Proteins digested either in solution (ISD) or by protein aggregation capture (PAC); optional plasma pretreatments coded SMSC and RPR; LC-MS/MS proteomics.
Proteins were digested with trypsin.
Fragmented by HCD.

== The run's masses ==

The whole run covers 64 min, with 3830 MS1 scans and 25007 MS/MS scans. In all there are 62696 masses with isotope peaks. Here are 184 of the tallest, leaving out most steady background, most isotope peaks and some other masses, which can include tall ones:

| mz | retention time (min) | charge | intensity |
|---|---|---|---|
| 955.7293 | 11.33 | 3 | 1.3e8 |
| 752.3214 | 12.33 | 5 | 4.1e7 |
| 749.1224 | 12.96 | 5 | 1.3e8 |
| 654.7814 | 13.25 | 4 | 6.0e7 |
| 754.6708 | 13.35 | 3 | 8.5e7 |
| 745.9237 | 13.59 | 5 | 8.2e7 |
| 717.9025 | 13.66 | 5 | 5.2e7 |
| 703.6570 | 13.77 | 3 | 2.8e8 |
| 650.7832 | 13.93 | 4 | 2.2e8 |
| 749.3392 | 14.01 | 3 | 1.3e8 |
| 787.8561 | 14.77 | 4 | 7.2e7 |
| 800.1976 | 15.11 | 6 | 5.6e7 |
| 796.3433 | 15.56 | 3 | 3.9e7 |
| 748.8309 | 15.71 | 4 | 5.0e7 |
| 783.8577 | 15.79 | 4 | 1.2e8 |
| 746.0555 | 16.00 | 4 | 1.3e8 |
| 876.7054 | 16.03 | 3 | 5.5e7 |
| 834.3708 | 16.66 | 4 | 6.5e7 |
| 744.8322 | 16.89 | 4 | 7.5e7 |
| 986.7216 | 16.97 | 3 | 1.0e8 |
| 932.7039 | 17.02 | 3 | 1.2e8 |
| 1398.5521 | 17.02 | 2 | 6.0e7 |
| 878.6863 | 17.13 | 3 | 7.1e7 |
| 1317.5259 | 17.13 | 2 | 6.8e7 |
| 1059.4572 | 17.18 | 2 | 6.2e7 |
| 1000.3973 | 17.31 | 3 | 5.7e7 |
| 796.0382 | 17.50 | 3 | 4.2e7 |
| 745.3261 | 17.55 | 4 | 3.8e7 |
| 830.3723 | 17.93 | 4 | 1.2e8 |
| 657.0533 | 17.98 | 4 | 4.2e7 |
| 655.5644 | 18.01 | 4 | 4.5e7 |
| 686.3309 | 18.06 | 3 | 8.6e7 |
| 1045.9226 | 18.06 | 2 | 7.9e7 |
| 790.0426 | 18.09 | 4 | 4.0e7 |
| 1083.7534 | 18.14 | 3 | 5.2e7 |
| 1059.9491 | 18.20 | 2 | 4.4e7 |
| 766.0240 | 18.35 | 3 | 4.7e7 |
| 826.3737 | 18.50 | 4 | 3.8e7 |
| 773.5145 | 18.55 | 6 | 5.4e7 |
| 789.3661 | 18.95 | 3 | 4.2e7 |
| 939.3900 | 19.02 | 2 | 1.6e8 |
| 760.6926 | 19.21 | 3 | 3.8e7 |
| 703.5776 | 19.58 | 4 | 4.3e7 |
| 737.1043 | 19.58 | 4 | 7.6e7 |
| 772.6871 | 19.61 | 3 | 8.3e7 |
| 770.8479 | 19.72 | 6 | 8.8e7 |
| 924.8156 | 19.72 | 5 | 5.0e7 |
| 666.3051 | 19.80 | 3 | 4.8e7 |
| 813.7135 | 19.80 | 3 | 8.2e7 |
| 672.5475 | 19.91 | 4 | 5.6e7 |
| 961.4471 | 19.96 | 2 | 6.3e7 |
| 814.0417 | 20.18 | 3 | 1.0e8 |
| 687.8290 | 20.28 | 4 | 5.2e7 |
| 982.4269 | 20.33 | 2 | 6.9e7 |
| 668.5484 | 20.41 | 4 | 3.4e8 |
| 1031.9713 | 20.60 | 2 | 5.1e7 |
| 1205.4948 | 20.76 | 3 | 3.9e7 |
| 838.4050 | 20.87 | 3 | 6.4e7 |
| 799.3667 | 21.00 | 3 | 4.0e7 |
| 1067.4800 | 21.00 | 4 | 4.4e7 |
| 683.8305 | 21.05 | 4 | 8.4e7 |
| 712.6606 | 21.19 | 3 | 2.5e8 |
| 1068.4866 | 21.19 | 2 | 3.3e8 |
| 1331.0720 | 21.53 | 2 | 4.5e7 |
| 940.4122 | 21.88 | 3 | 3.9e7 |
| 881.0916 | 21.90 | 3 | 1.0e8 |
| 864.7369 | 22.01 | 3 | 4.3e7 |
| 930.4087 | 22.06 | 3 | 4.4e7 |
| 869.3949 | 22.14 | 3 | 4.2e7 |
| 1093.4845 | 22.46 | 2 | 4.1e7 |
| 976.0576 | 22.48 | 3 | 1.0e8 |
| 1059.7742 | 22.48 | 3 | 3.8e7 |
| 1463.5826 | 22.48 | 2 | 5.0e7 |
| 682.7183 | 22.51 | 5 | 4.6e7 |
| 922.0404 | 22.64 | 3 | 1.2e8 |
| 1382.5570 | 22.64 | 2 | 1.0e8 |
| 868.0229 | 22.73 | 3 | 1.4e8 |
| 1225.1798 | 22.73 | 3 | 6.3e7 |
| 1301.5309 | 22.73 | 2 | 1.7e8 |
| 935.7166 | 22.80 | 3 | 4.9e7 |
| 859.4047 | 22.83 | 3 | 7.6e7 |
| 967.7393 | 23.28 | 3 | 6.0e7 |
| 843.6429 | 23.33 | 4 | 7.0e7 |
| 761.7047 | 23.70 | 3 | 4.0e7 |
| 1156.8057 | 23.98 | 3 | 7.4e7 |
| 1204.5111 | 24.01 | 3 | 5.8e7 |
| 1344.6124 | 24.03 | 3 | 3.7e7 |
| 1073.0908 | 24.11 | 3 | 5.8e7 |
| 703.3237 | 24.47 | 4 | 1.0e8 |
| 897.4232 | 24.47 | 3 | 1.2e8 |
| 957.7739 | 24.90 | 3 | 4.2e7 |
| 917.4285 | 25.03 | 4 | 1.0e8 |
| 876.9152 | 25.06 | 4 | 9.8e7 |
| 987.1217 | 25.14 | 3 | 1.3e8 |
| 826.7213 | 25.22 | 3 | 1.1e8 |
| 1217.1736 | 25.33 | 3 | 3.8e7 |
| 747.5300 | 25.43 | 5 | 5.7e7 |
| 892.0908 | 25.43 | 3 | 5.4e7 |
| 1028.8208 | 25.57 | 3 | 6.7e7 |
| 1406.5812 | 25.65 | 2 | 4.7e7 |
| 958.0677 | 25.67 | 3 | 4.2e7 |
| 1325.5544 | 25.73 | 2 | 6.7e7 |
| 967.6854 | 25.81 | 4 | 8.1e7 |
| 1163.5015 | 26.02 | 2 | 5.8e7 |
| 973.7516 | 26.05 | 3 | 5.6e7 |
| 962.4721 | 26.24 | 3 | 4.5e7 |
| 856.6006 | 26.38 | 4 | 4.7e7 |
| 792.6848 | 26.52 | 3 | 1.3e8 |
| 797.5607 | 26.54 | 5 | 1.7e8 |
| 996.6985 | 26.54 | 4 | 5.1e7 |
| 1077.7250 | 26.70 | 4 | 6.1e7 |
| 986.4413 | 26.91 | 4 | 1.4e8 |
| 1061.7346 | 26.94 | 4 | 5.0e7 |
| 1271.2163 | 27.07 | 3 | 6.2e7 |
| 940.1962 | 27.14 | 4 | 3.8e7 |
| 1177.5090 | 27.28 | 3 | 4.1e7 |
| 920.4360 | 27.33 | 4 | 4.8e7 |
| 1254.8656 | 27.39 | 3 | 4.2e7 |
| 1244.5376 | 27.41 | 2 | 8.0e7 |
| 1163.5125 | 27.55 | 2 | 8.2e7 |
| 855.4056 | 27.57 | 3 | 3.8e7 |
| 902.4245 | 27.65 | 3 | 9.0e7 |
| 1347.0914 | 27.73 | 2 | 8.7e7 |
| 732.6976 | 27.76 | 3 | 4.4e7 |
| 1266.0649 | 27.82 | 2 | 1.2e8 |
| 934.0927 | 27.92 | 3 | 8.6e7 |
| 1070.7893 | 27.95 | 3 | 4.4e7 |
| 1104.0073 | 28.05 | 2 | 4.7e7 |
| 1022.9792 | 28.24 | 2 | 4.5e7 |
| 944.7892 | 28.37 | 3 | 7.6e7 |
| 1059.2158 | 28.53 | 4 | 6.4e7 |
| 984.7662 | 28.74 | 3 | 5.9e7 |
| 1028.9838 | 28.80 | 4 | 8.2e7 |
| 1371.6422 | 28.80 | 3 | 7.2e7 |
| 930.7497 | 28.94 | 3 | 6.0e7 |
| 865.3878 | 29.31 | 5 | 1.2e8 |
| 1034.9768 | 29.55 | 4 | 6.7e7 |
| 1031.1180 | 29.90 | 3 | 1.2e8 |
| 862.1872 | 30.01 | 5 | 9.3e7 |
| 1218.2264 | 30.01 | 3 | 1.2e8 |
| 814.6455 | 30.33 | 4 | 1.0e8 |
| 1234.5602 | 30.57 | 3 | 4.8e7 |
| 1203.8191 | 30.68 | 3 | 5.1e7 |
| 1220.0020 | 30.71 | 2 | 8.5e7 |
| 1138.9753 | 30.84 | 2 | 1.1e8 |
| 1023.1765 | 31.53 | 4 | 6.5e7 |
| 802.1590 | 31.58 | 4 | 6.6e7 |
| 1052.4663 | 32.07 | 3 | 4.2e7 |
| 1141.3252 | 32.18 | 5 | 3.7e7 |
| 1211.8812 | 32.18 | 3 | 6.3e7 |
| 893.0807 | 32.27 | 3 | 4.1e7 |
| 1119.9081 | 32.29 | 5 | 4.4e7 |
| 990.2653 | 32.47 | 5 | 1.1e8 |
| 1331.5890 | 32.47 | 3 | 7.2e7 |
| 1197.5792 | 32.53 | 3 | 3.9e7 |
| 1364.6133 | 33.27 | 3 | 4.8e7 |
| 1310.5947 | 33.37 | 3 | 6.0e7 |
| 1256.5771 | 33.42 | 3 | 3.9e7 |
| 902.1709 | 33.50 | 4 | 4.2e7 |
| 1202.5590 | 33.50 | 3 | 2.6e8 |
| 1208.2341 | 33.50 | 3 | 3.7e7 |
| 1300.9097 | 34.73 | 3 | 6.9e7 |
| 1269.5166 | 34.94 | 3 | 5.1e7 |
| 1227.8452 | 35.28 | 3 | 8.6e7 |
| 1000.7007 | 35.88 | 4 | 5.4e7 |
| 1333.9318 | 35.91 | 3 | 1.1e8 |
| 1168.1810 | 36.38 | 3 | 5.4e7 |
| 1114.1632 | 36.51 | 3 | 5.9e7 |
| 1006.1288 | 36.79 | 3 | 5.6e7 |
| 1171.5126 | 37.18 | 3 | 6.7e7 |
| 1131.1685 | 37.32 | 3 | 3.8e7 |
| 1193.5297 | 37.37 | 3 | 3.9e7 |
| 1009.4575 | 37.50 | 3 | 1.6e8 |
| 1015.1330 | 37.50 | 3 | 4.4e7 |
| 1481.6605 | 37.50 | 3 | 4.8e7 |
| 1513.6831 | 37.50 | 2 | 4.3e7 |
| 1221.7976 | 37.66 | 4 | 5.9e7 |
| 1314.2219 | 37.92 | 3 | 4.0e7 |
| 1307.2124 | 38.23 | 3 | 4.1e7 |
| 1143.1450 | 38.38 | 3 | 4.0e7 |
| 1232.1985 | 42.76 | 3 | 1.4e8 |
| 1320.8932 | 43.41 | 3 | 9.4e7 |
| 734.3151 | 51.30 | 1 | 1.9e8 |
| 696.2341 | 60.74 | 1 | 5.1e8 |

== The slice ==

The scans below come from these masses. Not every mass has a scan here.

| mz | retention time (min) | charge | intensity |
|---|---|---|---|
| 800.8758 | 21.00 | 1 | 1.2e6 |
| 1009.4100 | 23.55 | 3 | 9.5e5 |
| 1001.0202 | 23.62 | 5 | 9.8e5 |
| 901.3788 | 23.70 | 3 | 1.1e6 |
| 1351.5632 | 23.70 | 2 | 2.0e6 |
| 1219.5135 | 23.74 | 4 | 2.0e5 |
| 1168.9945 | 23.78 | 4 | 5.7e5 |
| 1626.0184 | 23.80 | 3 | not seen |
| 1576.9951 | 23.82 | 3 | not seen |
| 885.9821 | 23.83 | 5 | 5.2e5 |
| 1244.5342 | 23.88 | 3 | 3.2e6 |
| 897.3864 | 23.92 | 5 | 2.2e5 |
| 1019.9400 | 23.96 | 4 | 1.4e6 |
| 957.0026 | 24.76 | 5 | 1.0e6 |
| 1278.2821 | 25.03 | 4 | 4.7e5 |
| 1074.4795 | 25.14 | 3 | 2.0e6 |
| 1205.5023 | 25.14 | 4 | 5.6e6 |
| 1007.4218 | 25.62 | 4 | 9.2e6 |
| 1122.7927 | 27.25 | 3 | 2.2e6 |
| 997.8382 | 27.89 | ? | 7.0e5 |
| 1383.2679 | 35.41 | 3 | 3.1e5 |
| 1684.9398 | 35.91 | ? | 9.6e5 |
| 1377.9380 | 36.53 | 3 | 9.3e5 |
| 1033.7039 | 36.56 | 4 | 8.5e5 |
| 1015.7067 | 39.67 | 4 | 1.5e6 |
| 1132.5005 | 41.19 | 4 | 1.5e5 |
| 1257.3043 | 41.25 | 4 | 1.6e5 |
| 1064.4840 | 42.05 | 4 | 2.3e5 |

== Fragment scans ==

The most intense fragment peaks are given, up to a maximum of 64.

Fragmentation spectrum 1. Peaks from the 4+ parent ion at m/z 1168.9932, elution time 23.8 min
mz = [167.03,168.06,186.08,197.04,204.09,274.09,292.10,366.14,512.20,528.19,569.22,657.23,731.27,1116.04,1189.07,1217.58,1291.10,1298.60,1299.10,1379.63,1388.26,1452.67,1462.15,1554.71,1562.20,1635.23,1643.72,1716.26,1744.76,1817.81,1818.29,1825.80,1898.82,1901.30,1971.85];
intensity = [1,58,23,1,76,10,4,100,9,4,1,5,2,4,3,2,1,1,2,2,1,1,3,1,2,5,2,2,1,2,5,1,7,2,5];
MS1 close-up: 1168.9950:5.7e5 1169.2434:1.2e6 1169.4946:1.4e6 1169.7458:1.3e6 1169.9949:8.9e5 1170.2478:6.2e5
Assignment: no peptide assigned

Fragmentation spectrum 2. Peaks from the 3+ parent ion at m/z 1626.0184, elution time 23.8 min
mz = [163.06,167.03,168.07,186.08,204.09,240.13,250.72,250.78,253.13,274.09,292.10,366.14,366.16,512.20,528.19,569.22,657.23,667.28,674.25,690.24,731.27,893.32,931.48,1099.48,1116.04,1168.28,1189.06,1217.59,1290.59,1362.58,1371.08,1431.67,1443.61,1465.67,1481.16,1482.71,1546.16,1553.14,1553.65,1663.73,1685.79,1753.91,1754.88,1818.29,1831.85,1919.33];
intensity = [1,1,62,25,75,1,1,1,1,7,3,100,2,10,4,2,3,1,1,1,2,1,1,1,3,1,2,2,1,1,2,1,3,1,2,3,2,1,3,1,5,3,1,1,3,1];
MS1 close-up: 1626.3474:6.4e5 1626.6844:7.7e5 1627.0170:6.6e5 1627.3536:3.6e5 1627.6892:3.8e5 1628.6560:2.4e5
Assignment: unknown

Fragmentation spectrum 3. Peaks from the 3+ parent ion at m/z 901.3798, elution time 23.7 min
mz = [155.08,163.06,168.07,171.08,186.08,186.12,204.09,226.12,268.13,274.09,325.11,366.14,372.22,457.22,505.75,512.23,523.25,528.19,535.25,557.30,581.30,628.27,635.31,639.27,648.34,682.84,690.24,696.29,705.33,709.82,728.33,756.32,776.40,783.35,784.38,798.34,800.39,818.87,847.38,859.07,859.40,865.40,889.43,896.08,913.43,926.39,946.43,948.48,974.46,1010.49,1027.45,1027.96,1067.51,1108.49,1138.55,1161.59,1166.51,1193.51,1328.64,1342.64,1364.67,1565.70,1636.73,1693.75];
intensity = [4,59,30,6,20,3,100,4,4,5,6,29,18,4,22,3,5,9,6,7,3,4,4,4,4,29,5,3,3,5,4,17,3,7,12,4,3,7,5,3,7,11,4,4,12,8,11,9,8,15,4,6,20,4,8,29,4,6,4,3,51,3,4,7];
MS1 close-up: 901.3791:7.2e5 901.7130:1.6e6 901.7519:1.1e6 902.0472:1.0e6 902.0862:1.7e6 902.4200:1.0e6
Assignment: NVTAQIC(cam)IDK plus an N-glycan near 1541 Da; its composition is open
Chance of being right: 90%
Assigned peaks: 168.07 = HexNAc-2H2O | 186.08 = HexNAc-H2O | 186.12 = a2 | 204.09 = HexNAc | 268.13 = y4++ | 366.14 = HexHexNAc | 523.25 = Y2+++ | 528.19 = Hex2HexNAc | 535.25 = y4 | 581.30 = Y0++ | 648.34 = y5 | 682.84 = Y1++ | 776.40 = y6 | 784.38 = Y2++ | 865.40 = Y3++ | 946.43 = Y4++ | 948.48 = y8 | 1027.45 = Y5++ | 1027.96 = Y5++ isotope | 1161.59 = Y0 | 1364.67 = Y1

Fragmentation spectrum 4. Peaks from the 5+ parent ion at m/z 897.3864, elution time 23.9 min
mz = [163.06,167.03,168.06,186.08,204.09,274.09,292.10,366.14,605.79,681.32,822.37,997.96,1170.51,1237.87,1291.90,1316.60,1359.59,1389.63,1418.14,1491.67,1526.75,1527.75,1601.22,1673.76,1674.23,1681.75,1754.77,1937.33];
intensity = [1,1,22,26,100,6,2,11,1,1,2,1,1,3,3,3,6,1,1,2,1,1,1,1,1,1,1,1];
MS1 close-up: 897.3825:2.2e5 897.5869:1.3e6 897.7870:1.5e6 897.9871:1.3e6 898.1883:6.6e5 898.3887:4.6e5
Assignment: no confident match

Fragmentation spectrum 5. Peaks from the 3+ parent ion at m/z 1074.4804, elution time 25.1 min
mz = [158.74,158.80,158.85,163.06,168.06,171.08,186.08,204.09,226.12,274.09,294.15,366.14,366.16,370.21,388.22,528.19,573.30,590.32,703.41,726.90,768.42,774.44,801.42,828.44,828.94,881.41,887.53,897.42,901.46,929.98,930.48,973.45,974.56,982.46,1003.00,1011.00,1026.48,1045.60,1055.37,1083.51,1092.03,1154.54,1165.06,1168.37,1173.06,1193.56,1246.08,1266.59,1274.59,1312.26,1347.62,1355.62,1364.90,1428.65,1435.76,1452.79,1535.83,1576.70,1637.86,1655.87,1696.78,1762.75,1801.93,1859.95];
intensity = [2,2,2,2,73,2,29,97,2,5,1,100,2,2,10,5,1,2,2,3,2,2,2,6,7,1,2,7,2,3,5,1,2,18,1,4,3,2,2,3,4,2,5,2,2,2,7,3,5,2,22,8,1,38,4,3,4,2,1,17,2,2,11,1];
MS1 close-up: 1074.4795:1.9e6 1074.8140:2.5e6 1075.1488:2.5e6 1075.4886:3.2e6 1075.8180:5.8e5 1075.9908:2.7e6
Assignment: GVHN(HexNAc4Hex5Fuc1)ASLALSASIGR
Chance of being right: 90%
Assigned peaks: 168.06 = HexNAc-2H2O | 186.08 = HexNAc-H2O | 204.09 = HexNAc | 294.15 = b3 | 366.14 = HexHexNAc | 528.19 = Hex2HexNAc | 573.30 = y6-NH3 | 590.32 = y6 | 703.41 = y7 | 726.90 = Y0++ | 774.44 = y8 | 828.44 = Y1++ | 828.94 = Y1++ isotope | 887.53 = y9 | 901.46 = Y1+Fuc++ | 929.98 = Y2++ | 930.48 = Y2++ isotope | 974.56 = y10 | 1003.00 = Y2+Fuc++ | 1011.00 = Y3++ | 1045.60 = y11 | 1092.03 = Y4++ | 1173.06 = Y5++ | 1452.79 = Y0 | 1655.87 = Y1 | 1801.93 = Y1+Fuc

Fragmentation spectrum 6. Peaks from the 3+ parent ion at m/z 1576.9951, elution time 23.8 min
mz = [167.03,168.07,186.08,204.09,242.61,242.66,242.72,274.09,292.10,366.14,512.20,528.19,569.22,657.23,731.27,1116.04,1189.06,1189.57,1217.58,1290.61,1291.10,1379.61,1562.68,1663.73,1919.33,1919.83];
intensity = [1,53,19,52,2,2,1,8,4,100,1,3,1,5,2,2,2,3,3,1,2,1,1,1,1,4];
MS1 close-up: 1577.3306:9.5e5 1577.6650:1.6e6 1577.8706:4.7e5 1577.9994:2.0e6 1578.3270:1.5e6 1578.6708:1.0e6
Assignment: not identified

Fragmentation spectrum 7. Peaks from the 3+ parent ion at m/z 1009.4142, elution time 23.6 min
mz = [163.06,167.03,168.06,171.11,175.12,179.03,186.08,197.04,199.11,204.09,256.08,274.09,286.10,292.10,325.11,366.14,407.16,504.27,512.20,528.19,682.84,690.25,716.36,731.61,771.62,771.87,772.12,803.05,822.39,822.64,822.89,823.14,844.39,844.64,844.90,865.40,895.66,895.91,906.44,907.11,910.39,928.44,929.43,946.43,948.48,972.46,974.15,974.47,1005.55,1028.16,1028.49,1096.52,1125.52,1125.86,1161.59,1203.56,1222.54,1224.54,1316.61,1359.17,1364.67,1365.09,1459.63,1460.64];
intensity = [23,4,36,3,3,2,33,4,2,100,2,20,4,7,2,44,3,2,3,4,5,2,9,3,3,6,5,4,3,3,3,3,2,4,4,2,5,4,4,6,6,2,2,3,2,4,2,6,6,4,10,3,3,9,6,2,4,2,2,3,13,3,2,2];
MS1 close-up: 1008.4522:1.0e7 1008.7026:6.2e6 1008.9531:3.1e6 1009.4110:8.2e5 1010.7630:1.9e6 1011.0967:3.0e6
Assignment: unidentified

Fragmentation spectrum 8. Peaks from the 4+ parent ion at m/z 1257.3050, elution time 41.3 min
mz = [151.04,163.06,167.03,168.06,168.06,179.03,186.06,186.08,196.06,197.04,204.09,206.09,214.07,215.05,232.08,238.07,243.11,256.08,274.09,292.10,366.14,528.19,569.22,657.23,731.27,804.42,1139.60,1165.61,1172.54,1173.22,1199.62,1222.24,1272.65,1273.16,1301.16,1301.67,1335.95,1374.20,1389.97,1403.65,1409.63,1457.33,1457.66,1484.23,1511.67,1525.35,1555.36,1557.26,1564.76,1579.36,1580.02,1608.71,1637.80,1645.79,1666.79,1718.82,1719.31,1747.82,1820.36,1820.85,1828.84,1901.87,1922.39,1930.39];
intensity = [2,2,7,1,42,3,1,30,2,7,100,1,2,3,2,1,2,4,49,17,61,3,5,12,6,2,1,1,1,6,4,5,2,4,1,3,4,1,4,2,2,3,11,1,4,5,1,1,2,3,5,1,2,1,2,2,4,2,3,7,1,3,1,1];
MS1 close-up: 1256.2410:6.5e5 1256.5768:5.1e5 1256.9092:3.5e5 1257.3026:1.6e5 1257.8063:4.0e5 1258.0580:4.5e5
Assignment: unknown

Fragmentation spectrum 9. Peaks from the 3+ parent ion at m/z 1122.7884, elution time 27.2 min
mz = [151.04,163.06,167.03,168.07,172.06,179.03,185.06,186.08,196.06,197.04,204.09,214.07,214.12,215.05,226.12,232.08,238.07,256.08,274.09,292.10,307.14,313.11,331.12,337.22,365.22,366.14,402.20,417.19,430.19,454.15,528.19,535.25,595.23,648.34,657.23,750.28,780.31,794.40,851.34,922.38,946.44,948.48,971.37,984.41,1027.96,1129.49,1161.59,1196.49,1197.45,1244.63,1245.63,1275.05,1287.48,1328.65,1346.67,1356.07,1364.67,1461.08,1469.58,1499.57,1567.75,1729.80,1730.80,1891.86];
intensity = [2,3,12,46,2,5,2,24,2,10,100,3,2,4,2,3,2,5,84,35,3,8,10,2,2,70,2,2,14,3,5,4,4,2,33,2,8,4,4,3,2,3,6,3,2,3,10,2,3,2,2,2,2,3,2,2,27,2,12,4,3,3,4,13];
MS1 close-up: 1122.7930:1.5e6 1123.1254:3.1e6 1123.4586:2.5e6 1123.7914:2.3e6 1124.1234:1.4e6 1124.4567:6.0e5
Assignment: N(HexNAc4Hex5NeuAc2)VTAQIC(cam)IDK
Chance of being right: 90%
Assigned peaks: 168.07 = HexNAc-2H2O | 186.08 = HexNAc-H2O | 204.09 = HexNAc | 214.12 = b2 | 274.09 = NeuAc-H2O | 292.10 = NeuAc | 366.14 = HexHexNAc | 528.19 = Hex2HexNAc | 535.25 = y4 | 648.34 = y5 | 657.23 = HexHexNAcNeuAc | 946.44 = Y4++ | 948.48 = y8 | 1161.59 = Y0 | 1364.67 = Y1 | 1567.75 = Y2 | 1729.80 = Y3 | 1730.80 = Y3 isotope | 1891.86 = Y4

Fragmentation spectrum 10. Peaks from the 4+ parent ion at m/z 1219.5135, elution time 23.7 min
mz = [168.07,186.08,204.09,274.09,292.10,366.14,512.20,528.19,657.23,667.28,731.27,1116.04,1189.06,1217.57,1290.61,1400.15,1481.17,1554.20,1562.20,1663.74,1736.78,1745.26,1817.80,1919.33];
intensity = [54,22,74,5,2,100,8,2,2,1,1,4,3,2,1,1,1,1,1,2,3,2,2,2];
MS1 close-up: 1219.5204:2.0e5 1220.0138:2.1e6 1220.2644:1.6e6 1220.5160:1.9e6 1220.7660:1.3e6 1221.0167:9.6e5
Assignment: none found

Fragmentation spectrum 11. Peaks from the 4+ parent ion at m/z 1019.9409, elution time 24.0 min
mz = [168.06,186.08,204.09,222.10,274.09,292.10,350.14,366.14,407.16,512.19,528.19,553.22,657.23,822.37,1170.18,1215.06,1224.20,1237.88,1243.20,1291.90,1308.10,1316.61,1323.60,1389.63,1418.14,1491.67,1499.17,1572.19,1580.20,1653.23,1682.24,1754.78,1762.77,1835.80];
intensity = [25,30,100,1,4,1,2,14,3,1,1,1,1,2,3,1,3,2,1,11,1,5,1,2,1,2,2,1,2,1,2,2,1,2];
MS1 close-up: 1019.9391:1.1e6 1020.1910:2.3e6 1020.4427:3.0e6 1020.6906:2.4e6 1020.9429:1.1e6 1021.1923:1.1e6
Assignment: none found

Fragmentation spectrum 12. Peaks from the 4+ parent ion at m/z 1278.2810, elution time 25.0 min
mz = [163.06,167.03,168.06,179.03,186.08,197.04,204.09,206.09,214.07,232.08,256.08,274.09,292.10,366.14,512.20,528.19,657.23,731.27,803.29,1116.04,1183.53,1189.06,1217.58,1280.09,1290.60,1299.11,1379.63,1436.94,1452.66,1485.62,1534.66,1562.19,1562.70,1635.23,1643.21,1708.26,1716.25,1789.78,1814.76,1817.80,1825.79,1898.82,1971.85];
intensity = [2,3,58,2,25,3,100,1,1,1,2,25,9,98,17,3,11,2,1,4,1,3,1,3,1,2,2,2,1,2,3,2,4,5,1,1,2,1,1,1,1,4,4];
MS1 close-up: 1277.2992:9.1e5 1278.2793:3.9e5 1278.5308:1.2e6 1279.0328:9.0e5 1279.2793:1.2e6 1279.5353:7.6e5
Assignment: not identified

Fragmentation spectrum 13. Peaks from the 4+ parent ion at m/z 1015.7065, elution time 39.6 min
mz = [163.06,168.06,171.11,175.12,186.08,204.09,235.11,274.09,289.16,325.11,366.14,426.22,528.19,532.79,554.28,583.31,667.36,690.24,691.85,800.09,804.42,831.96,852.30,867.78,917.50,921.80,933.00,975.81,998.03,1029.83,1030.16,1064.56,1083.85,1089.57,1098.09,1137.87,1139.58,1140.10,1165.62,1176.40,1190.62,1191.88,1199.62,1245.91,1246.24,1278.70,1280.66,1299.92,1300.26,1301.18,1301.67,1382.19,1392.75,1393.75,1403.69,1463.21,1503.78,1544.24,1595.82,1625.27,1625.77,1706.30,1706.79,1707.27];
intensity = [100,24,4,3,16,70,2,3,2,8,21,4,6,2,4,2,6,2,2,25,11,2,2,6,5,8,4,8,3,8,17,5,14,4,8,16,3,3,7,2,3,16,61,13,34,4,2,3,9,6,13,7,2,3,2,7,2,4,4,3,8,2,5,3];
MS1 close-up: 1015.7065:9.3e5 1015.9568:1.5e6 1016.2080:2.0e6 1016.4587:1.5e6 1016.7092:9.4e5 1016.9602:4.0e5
Assignment: LGSFEGLVN(HexNAc2Hex9)LTFIHLQHNR
Chance of being right: 90%
Assigned peaks: 168.06 = HexNAc-2H2O | 171.11 = b2 | 175.12 = y1 | 186.08 = HexNAc-H2O | 204.09 = HexNAc | 235.11 = int. SF | 289.16 = y2 | 366.14 = HexHexNAc | 426.22 = y3 | 528.19 = Hex2HexNAc | 532.79 = y8++ | 554.28 = y4 | 583.31 = y9++ | 667.36 = y5 | 800.09 = Y1+++ | 804.42 = y6 | 867.78 = Y2+++ | 917.50 = y7 | 921.80 = Y3+++ | 975.81 = Y4+++ | 1029.83 = Y5+++ | 1030.16 = Y5+++ isotope | 1064.56 = y8 | 1098.09 = Y0++ | 1165.62 = y9 | 1199.62 = Y1++ | 1278.70 = y10 | 1382.19 = Y3++ | 1392.75 = y11 | 1393.75 = y11 isotope | 1463.21 = Y4++ | 1544.24 = Y5++

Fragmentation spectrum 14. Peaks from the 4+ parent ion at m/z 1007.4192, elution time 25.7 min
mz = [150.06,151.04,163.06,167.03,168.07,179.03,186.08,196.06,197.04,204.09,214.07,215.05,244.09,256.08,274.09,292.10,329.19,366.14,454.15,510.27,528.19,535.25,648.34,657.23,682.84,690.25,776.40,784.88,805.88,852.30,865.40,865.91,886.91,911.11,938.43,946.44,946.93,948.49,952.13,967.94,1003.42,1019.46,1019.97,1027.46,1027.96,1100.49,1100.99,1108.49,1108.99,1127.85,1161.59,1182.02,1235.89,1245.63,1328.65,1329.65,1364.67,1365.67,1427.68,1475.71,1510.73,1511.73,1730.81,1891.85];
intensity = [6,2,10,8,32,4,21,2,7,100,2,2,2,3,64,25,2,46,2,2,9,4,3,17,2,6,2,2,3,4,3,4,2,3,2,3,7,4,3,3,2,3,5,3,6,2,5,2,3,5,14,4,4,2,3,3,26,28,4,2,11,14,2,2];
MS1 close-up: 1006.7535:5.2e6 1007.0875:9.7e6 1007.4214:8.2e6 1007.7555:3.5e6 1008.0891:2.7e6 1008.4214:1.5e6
Assignment: NVTAQIC(cam)IDK plus an N-glycan near 2864 Da; its composition is open, taking the precursor as the M+1 isotope peak
Chance of being right: 90%
Assigned peaks: 168.07 = HexNAc-2H2O | 186.08 = HexNAc-H2O | 204.09 = HexNAc | 366.14 = HexHexNAc | 528.19 = Hex2HexNAc | 535.25 = y4 | 648.34 = y5 | 682.84 = Y1++ | 776.40 = y6 | 865.40 = Y3++ | 865.91 = Y3++ isotope | 946.44 = Y4++ | 948.49 = y8 | 1027.46 = Y5++ | 1027.96 = Y5++ isotope | 1161.59 = Y0 | 1364.67 = Y1 | 1365.67 = Y1 isotope | 1510.73 = Y1+Fuc | 1511.73 = Y1+Fuc isotope | 1891.85 = Y4

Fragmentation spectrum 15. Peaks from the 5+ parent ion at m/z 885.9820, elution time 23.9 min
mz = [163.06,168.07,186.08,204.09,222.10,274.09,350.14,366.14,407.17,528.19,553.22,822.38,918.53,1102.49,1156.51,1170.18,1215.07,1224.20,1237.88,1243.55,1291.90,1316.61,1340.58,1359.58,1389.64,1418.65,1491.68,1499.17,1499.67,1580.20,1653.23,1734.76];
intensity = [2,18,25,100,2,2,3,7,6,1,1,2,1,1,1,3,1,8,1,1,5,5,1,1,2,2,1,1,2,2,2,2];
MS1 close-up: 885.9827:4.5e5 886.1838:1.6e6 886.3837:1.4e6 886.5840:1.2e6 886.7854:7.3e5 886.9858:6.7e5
Assignment: unknown

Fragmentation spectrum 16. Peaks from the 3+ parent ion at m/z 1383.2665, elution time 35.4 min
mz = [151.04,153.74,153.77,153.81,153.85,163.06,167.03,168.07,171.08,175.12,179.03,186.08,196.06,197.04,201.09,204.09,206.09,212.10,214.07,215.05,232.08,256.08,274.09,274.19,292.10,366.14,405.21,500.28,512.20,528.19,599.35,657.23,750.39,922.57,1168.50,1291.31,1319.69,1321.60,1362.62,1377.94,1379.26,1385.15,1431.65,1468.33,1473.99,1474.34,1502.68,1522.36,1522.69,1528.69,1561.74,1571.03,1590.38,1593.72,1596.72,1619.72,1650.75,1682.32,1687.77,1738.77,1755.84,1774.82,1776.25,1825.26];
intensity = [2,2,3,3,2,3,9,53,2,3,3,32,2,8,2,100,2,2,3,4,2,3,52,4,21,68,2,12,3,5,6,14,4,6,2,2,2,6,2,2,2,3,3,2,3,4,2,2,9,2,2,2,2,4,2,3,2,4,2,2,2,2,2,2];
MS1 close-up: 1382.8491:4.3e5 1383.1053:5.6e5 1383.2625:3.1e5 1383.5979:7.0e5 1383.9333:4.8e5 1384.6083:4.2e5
Assignment: AEGQSC(cam)ESNPNLGYPC(cam)NHVM(ox)LSC(cam)C(cam)EGEEPLIVPEVR
Chance of being right: 60%
Assigned peaks: 175.12 = y1 | 201.09 = b2 | 274.19 = y2 | 500.28 = y4 | 599.35 = y5 | 922.57 = y8

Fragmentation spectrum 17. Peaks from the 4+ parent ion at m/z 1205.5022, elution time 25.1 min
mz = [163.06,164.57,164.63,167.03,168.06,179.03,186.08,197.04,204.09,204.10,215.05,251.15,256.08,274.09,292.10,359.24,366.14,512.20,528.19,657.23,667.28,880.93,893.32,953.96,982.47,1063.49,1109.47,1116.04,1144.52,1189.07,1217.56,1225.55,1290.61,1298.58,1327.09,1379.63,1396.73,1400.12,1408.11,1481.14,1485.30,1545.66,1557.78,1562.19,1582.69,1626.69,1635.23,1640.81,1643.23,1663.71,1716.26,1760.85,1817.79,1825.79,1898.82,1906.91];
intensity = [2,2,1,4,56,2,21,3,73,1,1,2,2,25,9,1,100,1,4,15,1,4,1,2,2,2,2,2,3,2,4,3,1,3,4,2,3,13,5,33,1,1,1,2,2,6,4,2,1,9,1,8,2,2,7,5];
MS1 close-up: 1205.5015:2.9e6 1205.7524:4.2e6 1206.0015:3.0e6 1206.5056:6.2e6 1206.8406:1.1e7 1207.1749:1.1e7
Assignment: unknown

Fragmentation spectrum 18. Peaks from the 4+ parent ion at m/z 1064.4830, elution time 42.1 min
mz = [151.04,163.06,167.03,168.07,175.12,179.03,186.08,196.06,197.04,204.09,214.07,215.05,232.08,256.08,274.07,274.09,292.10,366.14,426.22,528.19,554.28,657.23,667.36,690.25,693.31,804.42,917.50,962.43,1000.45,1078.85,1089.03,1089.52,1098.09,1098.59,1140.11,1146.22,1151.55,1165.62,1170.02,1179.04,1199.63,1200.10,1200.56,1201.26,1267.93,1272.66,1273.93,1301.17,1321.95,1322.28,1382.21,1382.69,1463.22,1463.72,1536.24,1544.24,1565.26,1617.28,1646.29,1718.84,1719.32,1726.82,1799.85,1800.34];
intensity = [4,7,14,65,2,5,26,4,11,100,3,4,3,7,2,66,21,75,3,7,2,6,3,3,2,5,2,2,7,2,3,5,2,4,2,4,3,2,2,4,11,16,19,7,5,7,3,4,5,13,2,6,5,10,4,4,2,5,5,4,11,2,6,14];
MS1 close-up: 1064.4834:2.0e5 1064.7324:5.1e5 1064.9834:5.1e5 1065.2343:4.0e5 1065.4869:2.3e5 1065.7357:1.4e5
Assignment: LGSFEGLVN(HexNAc4Hex5Fuc1NeuAc1)LTFIHLQHNR
Chance of being right: 90%
Assigned peaks: 168.07 = HexNAc-2H2O | 175.12 = y1 | 186.08 = HexNAc-H2O | 204.09 = HexNAc | 274.09 = NeuAc-H2O | 292.10 = NeuAc | 366.14 = HexHexNAc | 426.22 = y3 | 528.19 = Hex2HexNAc | 554.28 = y4 | 657.23 = HexHexNAcNeuAc | 667.36 = y5 | 804.42 = y6 | 917.50 = y7 | 1098.09 = Y0++ | 1098.59 = Y0++ isotope | 1165.62 = y9 | 1199.63 = Y1++ | 1272.66 = Y1+Fuc++ | 1301.17 = Y2++ | 1463.22 = Y4++ | 1463.72 = Y4++ isotope | 1544.24 = Y5++

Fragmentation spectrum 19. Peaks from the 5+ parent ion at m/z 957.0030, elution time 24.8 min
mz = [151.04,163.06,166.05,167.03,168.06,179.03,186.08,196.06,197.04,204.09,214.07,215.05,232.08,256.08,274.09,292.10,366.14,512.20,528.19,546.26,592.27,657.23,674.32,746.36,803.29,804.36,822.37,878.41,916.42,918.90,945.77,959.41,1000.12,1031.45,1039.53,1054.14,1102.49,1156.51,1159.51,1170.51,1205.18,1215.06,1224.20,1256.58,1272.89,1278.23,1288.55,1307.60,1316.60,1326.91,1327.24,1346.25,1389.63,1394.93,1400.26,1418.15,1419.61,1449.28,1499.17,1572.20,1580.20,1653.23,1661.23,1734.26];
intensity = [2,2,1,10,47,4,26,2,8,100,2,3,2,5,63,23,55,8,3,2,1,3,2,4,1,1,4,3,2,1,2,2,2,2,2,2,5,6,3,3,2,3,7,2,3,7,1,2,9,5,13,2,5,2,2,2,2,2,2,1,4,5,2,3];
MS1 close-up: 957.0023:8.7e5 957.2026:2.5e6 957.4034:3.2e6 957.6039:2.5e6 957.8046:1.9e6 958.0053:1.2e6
Assignment: not identified

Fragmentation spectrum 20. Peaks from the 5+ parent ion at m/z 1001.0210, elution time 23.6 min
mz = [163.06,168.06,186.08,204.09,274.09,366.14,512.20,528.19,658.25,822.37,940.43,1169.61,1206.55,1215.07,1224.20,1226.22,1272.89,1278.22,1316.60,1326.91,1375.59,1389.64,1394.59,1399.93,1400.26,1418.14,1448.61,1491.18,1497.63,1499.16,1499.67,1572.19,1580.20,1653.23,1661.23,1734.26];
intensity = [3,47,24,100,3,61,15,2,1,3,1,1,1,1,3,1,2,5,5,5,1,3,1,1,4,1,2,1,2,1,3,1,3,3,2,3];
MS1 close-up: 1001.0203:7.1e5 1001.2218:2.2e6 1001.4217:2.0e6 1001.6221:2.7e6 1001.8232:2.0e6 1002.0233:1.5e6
Assignment: none found

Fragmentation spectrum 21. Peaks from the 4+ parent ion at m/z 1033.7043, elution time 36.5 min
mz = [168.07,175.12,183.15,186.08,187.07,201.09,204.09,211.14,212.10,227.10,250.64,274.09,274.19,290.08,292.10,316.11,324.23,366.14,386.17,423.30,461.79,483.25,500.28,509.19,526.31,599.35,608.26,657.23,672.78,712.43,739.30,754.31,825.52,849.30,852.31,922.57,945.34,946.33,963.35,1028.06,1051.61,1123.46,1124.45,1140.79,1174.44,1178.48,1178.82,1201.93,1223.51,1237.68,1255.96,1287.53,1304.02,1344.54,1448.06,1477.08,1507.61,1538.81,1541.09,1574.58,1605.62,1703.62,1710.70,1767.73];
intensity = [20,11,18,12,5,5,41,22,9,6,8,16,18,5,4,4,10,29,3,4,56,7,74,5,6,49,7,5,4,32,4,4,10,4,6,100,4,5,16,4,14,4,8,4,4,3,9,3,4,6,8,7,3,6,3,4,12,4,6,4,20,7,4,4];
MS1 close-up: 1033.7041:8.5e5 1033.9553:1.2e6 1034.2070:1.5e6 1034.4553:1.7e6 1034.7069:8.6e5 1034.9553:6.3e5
Assignment: AEGQSC(cam)ESNPNLGYPC(cam)NHVMLSC(cam)C(cam)EGEEPLIVPEVR
Chance of being right: 99%
Assigned peaks: 175.12 = y1 | 183.15 = int. PL-CO | 187.07 = int. EG | 201.09 = b2 | 211.14 = int. PL | 212.10 = int. NP | 227.10 = int. EP | 250.64 = y4++ | 274.19 = y2 | 290.08 = int. C(cam)E | 316.11 = int. EGE | 324.23 = int. PLI | 386.17 = b4 | 423.30 = int. PLIV | 461.79 = y8++ | 483.25 = y4-NH3 | 500.28 = y4 | 509.19 = int. PC(cam)NH | 526.31 = y9++ | 599.35 = y5 | 608.26 = int. PC(cam)NHV | 712.43 = y6 | 739.30 = int. PC(cam)NHVM | 825.52 = y7 | 849.30 = b8 | 922.57 = y8 | 945.34 = b9-H2O | 946.33 = b9-NH3 | 963.35 = b9 | 1051.61 = y9 | 1123.46 = b20++ | 1174.44 = b11 | 1223.51 = b22++ | 1237.68 = y11 | 1287.53 = b12 | 1344.54 = b13 | 1448.06 = b25++ | 1507.61 = b14 | 1541.09 = b27++ | 1605.62 = b28++ | 1710.70 = b30++

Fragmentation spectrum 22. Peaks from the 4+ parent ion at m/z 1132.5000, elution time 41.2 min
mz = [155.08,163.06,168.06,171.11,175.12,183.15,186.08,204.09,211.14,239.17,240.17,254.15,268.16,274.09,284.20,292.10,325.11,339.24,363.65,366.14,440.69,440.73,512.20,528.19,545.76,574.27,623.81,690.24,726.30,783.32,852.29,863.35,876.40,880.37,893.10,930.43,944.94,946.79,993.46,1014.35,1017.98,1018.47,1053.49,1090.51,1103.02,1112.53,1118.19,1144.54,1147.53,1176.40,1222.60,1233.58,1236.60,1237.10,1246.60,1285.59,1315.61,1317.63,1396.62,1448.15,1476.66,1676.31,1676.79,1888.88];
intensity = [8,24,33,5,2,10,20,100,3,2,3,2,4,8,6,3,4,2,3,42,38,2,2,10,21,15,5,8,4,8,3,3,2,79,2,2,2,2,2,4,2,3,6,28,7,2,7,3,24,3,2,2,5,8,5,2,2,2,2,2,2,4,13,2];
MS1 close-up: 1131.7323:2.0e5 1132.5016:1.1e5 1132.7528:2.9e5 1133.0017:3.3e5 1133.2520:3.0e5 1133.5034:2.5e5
Assignment: no confident match

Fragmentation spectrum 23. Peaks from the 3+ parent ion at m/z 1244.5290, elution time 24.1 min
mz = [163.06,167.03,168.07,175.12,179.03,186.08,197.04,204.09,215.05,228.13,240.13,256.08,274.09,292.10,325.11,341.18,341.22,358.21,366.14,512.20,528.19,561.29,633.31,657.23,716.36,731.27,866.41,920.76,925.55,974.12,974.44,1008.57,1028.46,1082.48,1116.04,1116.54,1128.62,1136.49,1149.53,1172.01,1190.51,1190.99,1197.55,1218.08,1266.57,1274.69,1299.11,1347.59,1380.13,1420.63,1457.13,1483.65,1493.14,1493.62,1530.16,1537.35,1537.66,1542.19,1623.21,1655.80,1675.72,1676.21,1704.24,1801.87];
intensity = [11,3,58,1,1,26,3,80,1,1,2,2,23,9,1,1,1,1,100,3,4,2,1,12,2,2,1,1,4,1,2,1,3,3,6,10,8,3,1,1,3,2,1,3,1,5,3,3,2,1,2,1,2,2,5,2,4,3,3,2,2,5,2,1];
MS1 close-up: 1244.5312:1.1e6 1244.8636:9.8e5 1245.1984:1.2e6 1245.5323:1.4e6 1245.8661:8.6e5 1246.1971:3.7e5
Assignment: no peptide assigned

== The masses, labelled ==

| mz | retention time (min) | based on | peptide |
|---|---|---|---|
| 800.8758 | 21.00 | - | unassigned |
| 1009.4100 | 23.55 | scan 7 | unassigned |
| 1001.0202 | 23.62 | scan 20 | unassigned |
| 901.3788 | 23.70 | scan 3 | NVTAQIC(cam)IDK carrying about 1541 Da of N-glycan of unsettled composition |
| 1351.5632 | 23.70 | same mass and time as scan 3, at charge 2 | NVTAQIC(cam)IDK carrying about 1541 Da of N-glycan of unsettled composition |
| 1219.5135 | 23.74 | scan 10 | unassigned |
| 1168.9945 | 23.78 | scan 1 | unassigned |
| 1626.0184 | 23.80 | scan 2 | unassigned |
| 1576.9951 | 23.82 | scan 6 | unassigned |
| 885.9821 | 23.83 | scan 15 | unassigned |
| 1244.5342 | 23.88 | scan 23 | unassigned |
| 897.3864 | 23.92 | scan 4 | unassigned |
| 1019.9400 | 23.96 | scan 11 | unassigned |
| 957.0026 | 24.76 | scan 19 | unassigned |
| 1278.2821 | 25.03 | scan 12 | unassigned |
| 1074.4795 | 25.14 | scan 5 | GVHN(HexNAc4Hex5Fuc1)ASLALSASIGR |
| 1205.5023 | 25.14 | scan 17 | unassigned |
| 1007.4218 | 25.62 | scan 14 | NVTAQIC(cam)IDK with an N-glycan of about 2864 Da, composition not settled, taking the precursor as the M+1 isotope peak |
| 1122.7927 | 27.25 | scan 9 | N(HexNAc4Hex5NeuAc2)VTAQIC(cam)IDK |
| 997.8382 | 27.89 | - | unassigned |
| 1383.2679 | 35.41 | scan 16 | AEGQSC(cam)ESNPNLGYPC(cam)NHVM(ox)LSC(cam)C(cam)EGEEPLIVPEVR (uncertain) |
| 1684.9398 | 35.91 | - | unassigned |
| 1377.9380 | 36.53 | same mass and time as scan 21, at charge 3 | AEGQSC(cam)ESNPNLGYPC(cam)NHVMLSC(cam)C(cam)EGEEPLIVPEVR |
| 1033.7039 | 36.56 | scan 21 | AEGQSC(cam)ESNPNLGYPC(cam)NHVMLSC(cam)C(cam)EGEEPLIVPEVR |
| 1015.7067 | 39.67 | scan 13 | LGSFEGLVN(HexNAc2Hex9)LTFIHLQHNR |
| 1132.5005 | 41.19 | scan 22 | unassigned |
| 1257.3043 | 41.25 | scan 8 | unassigned |
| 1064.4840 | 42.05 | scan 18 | LGSFEGLVN(HexNAc4Hex5Fuc1NeuAc1)LTFIHLQHNR |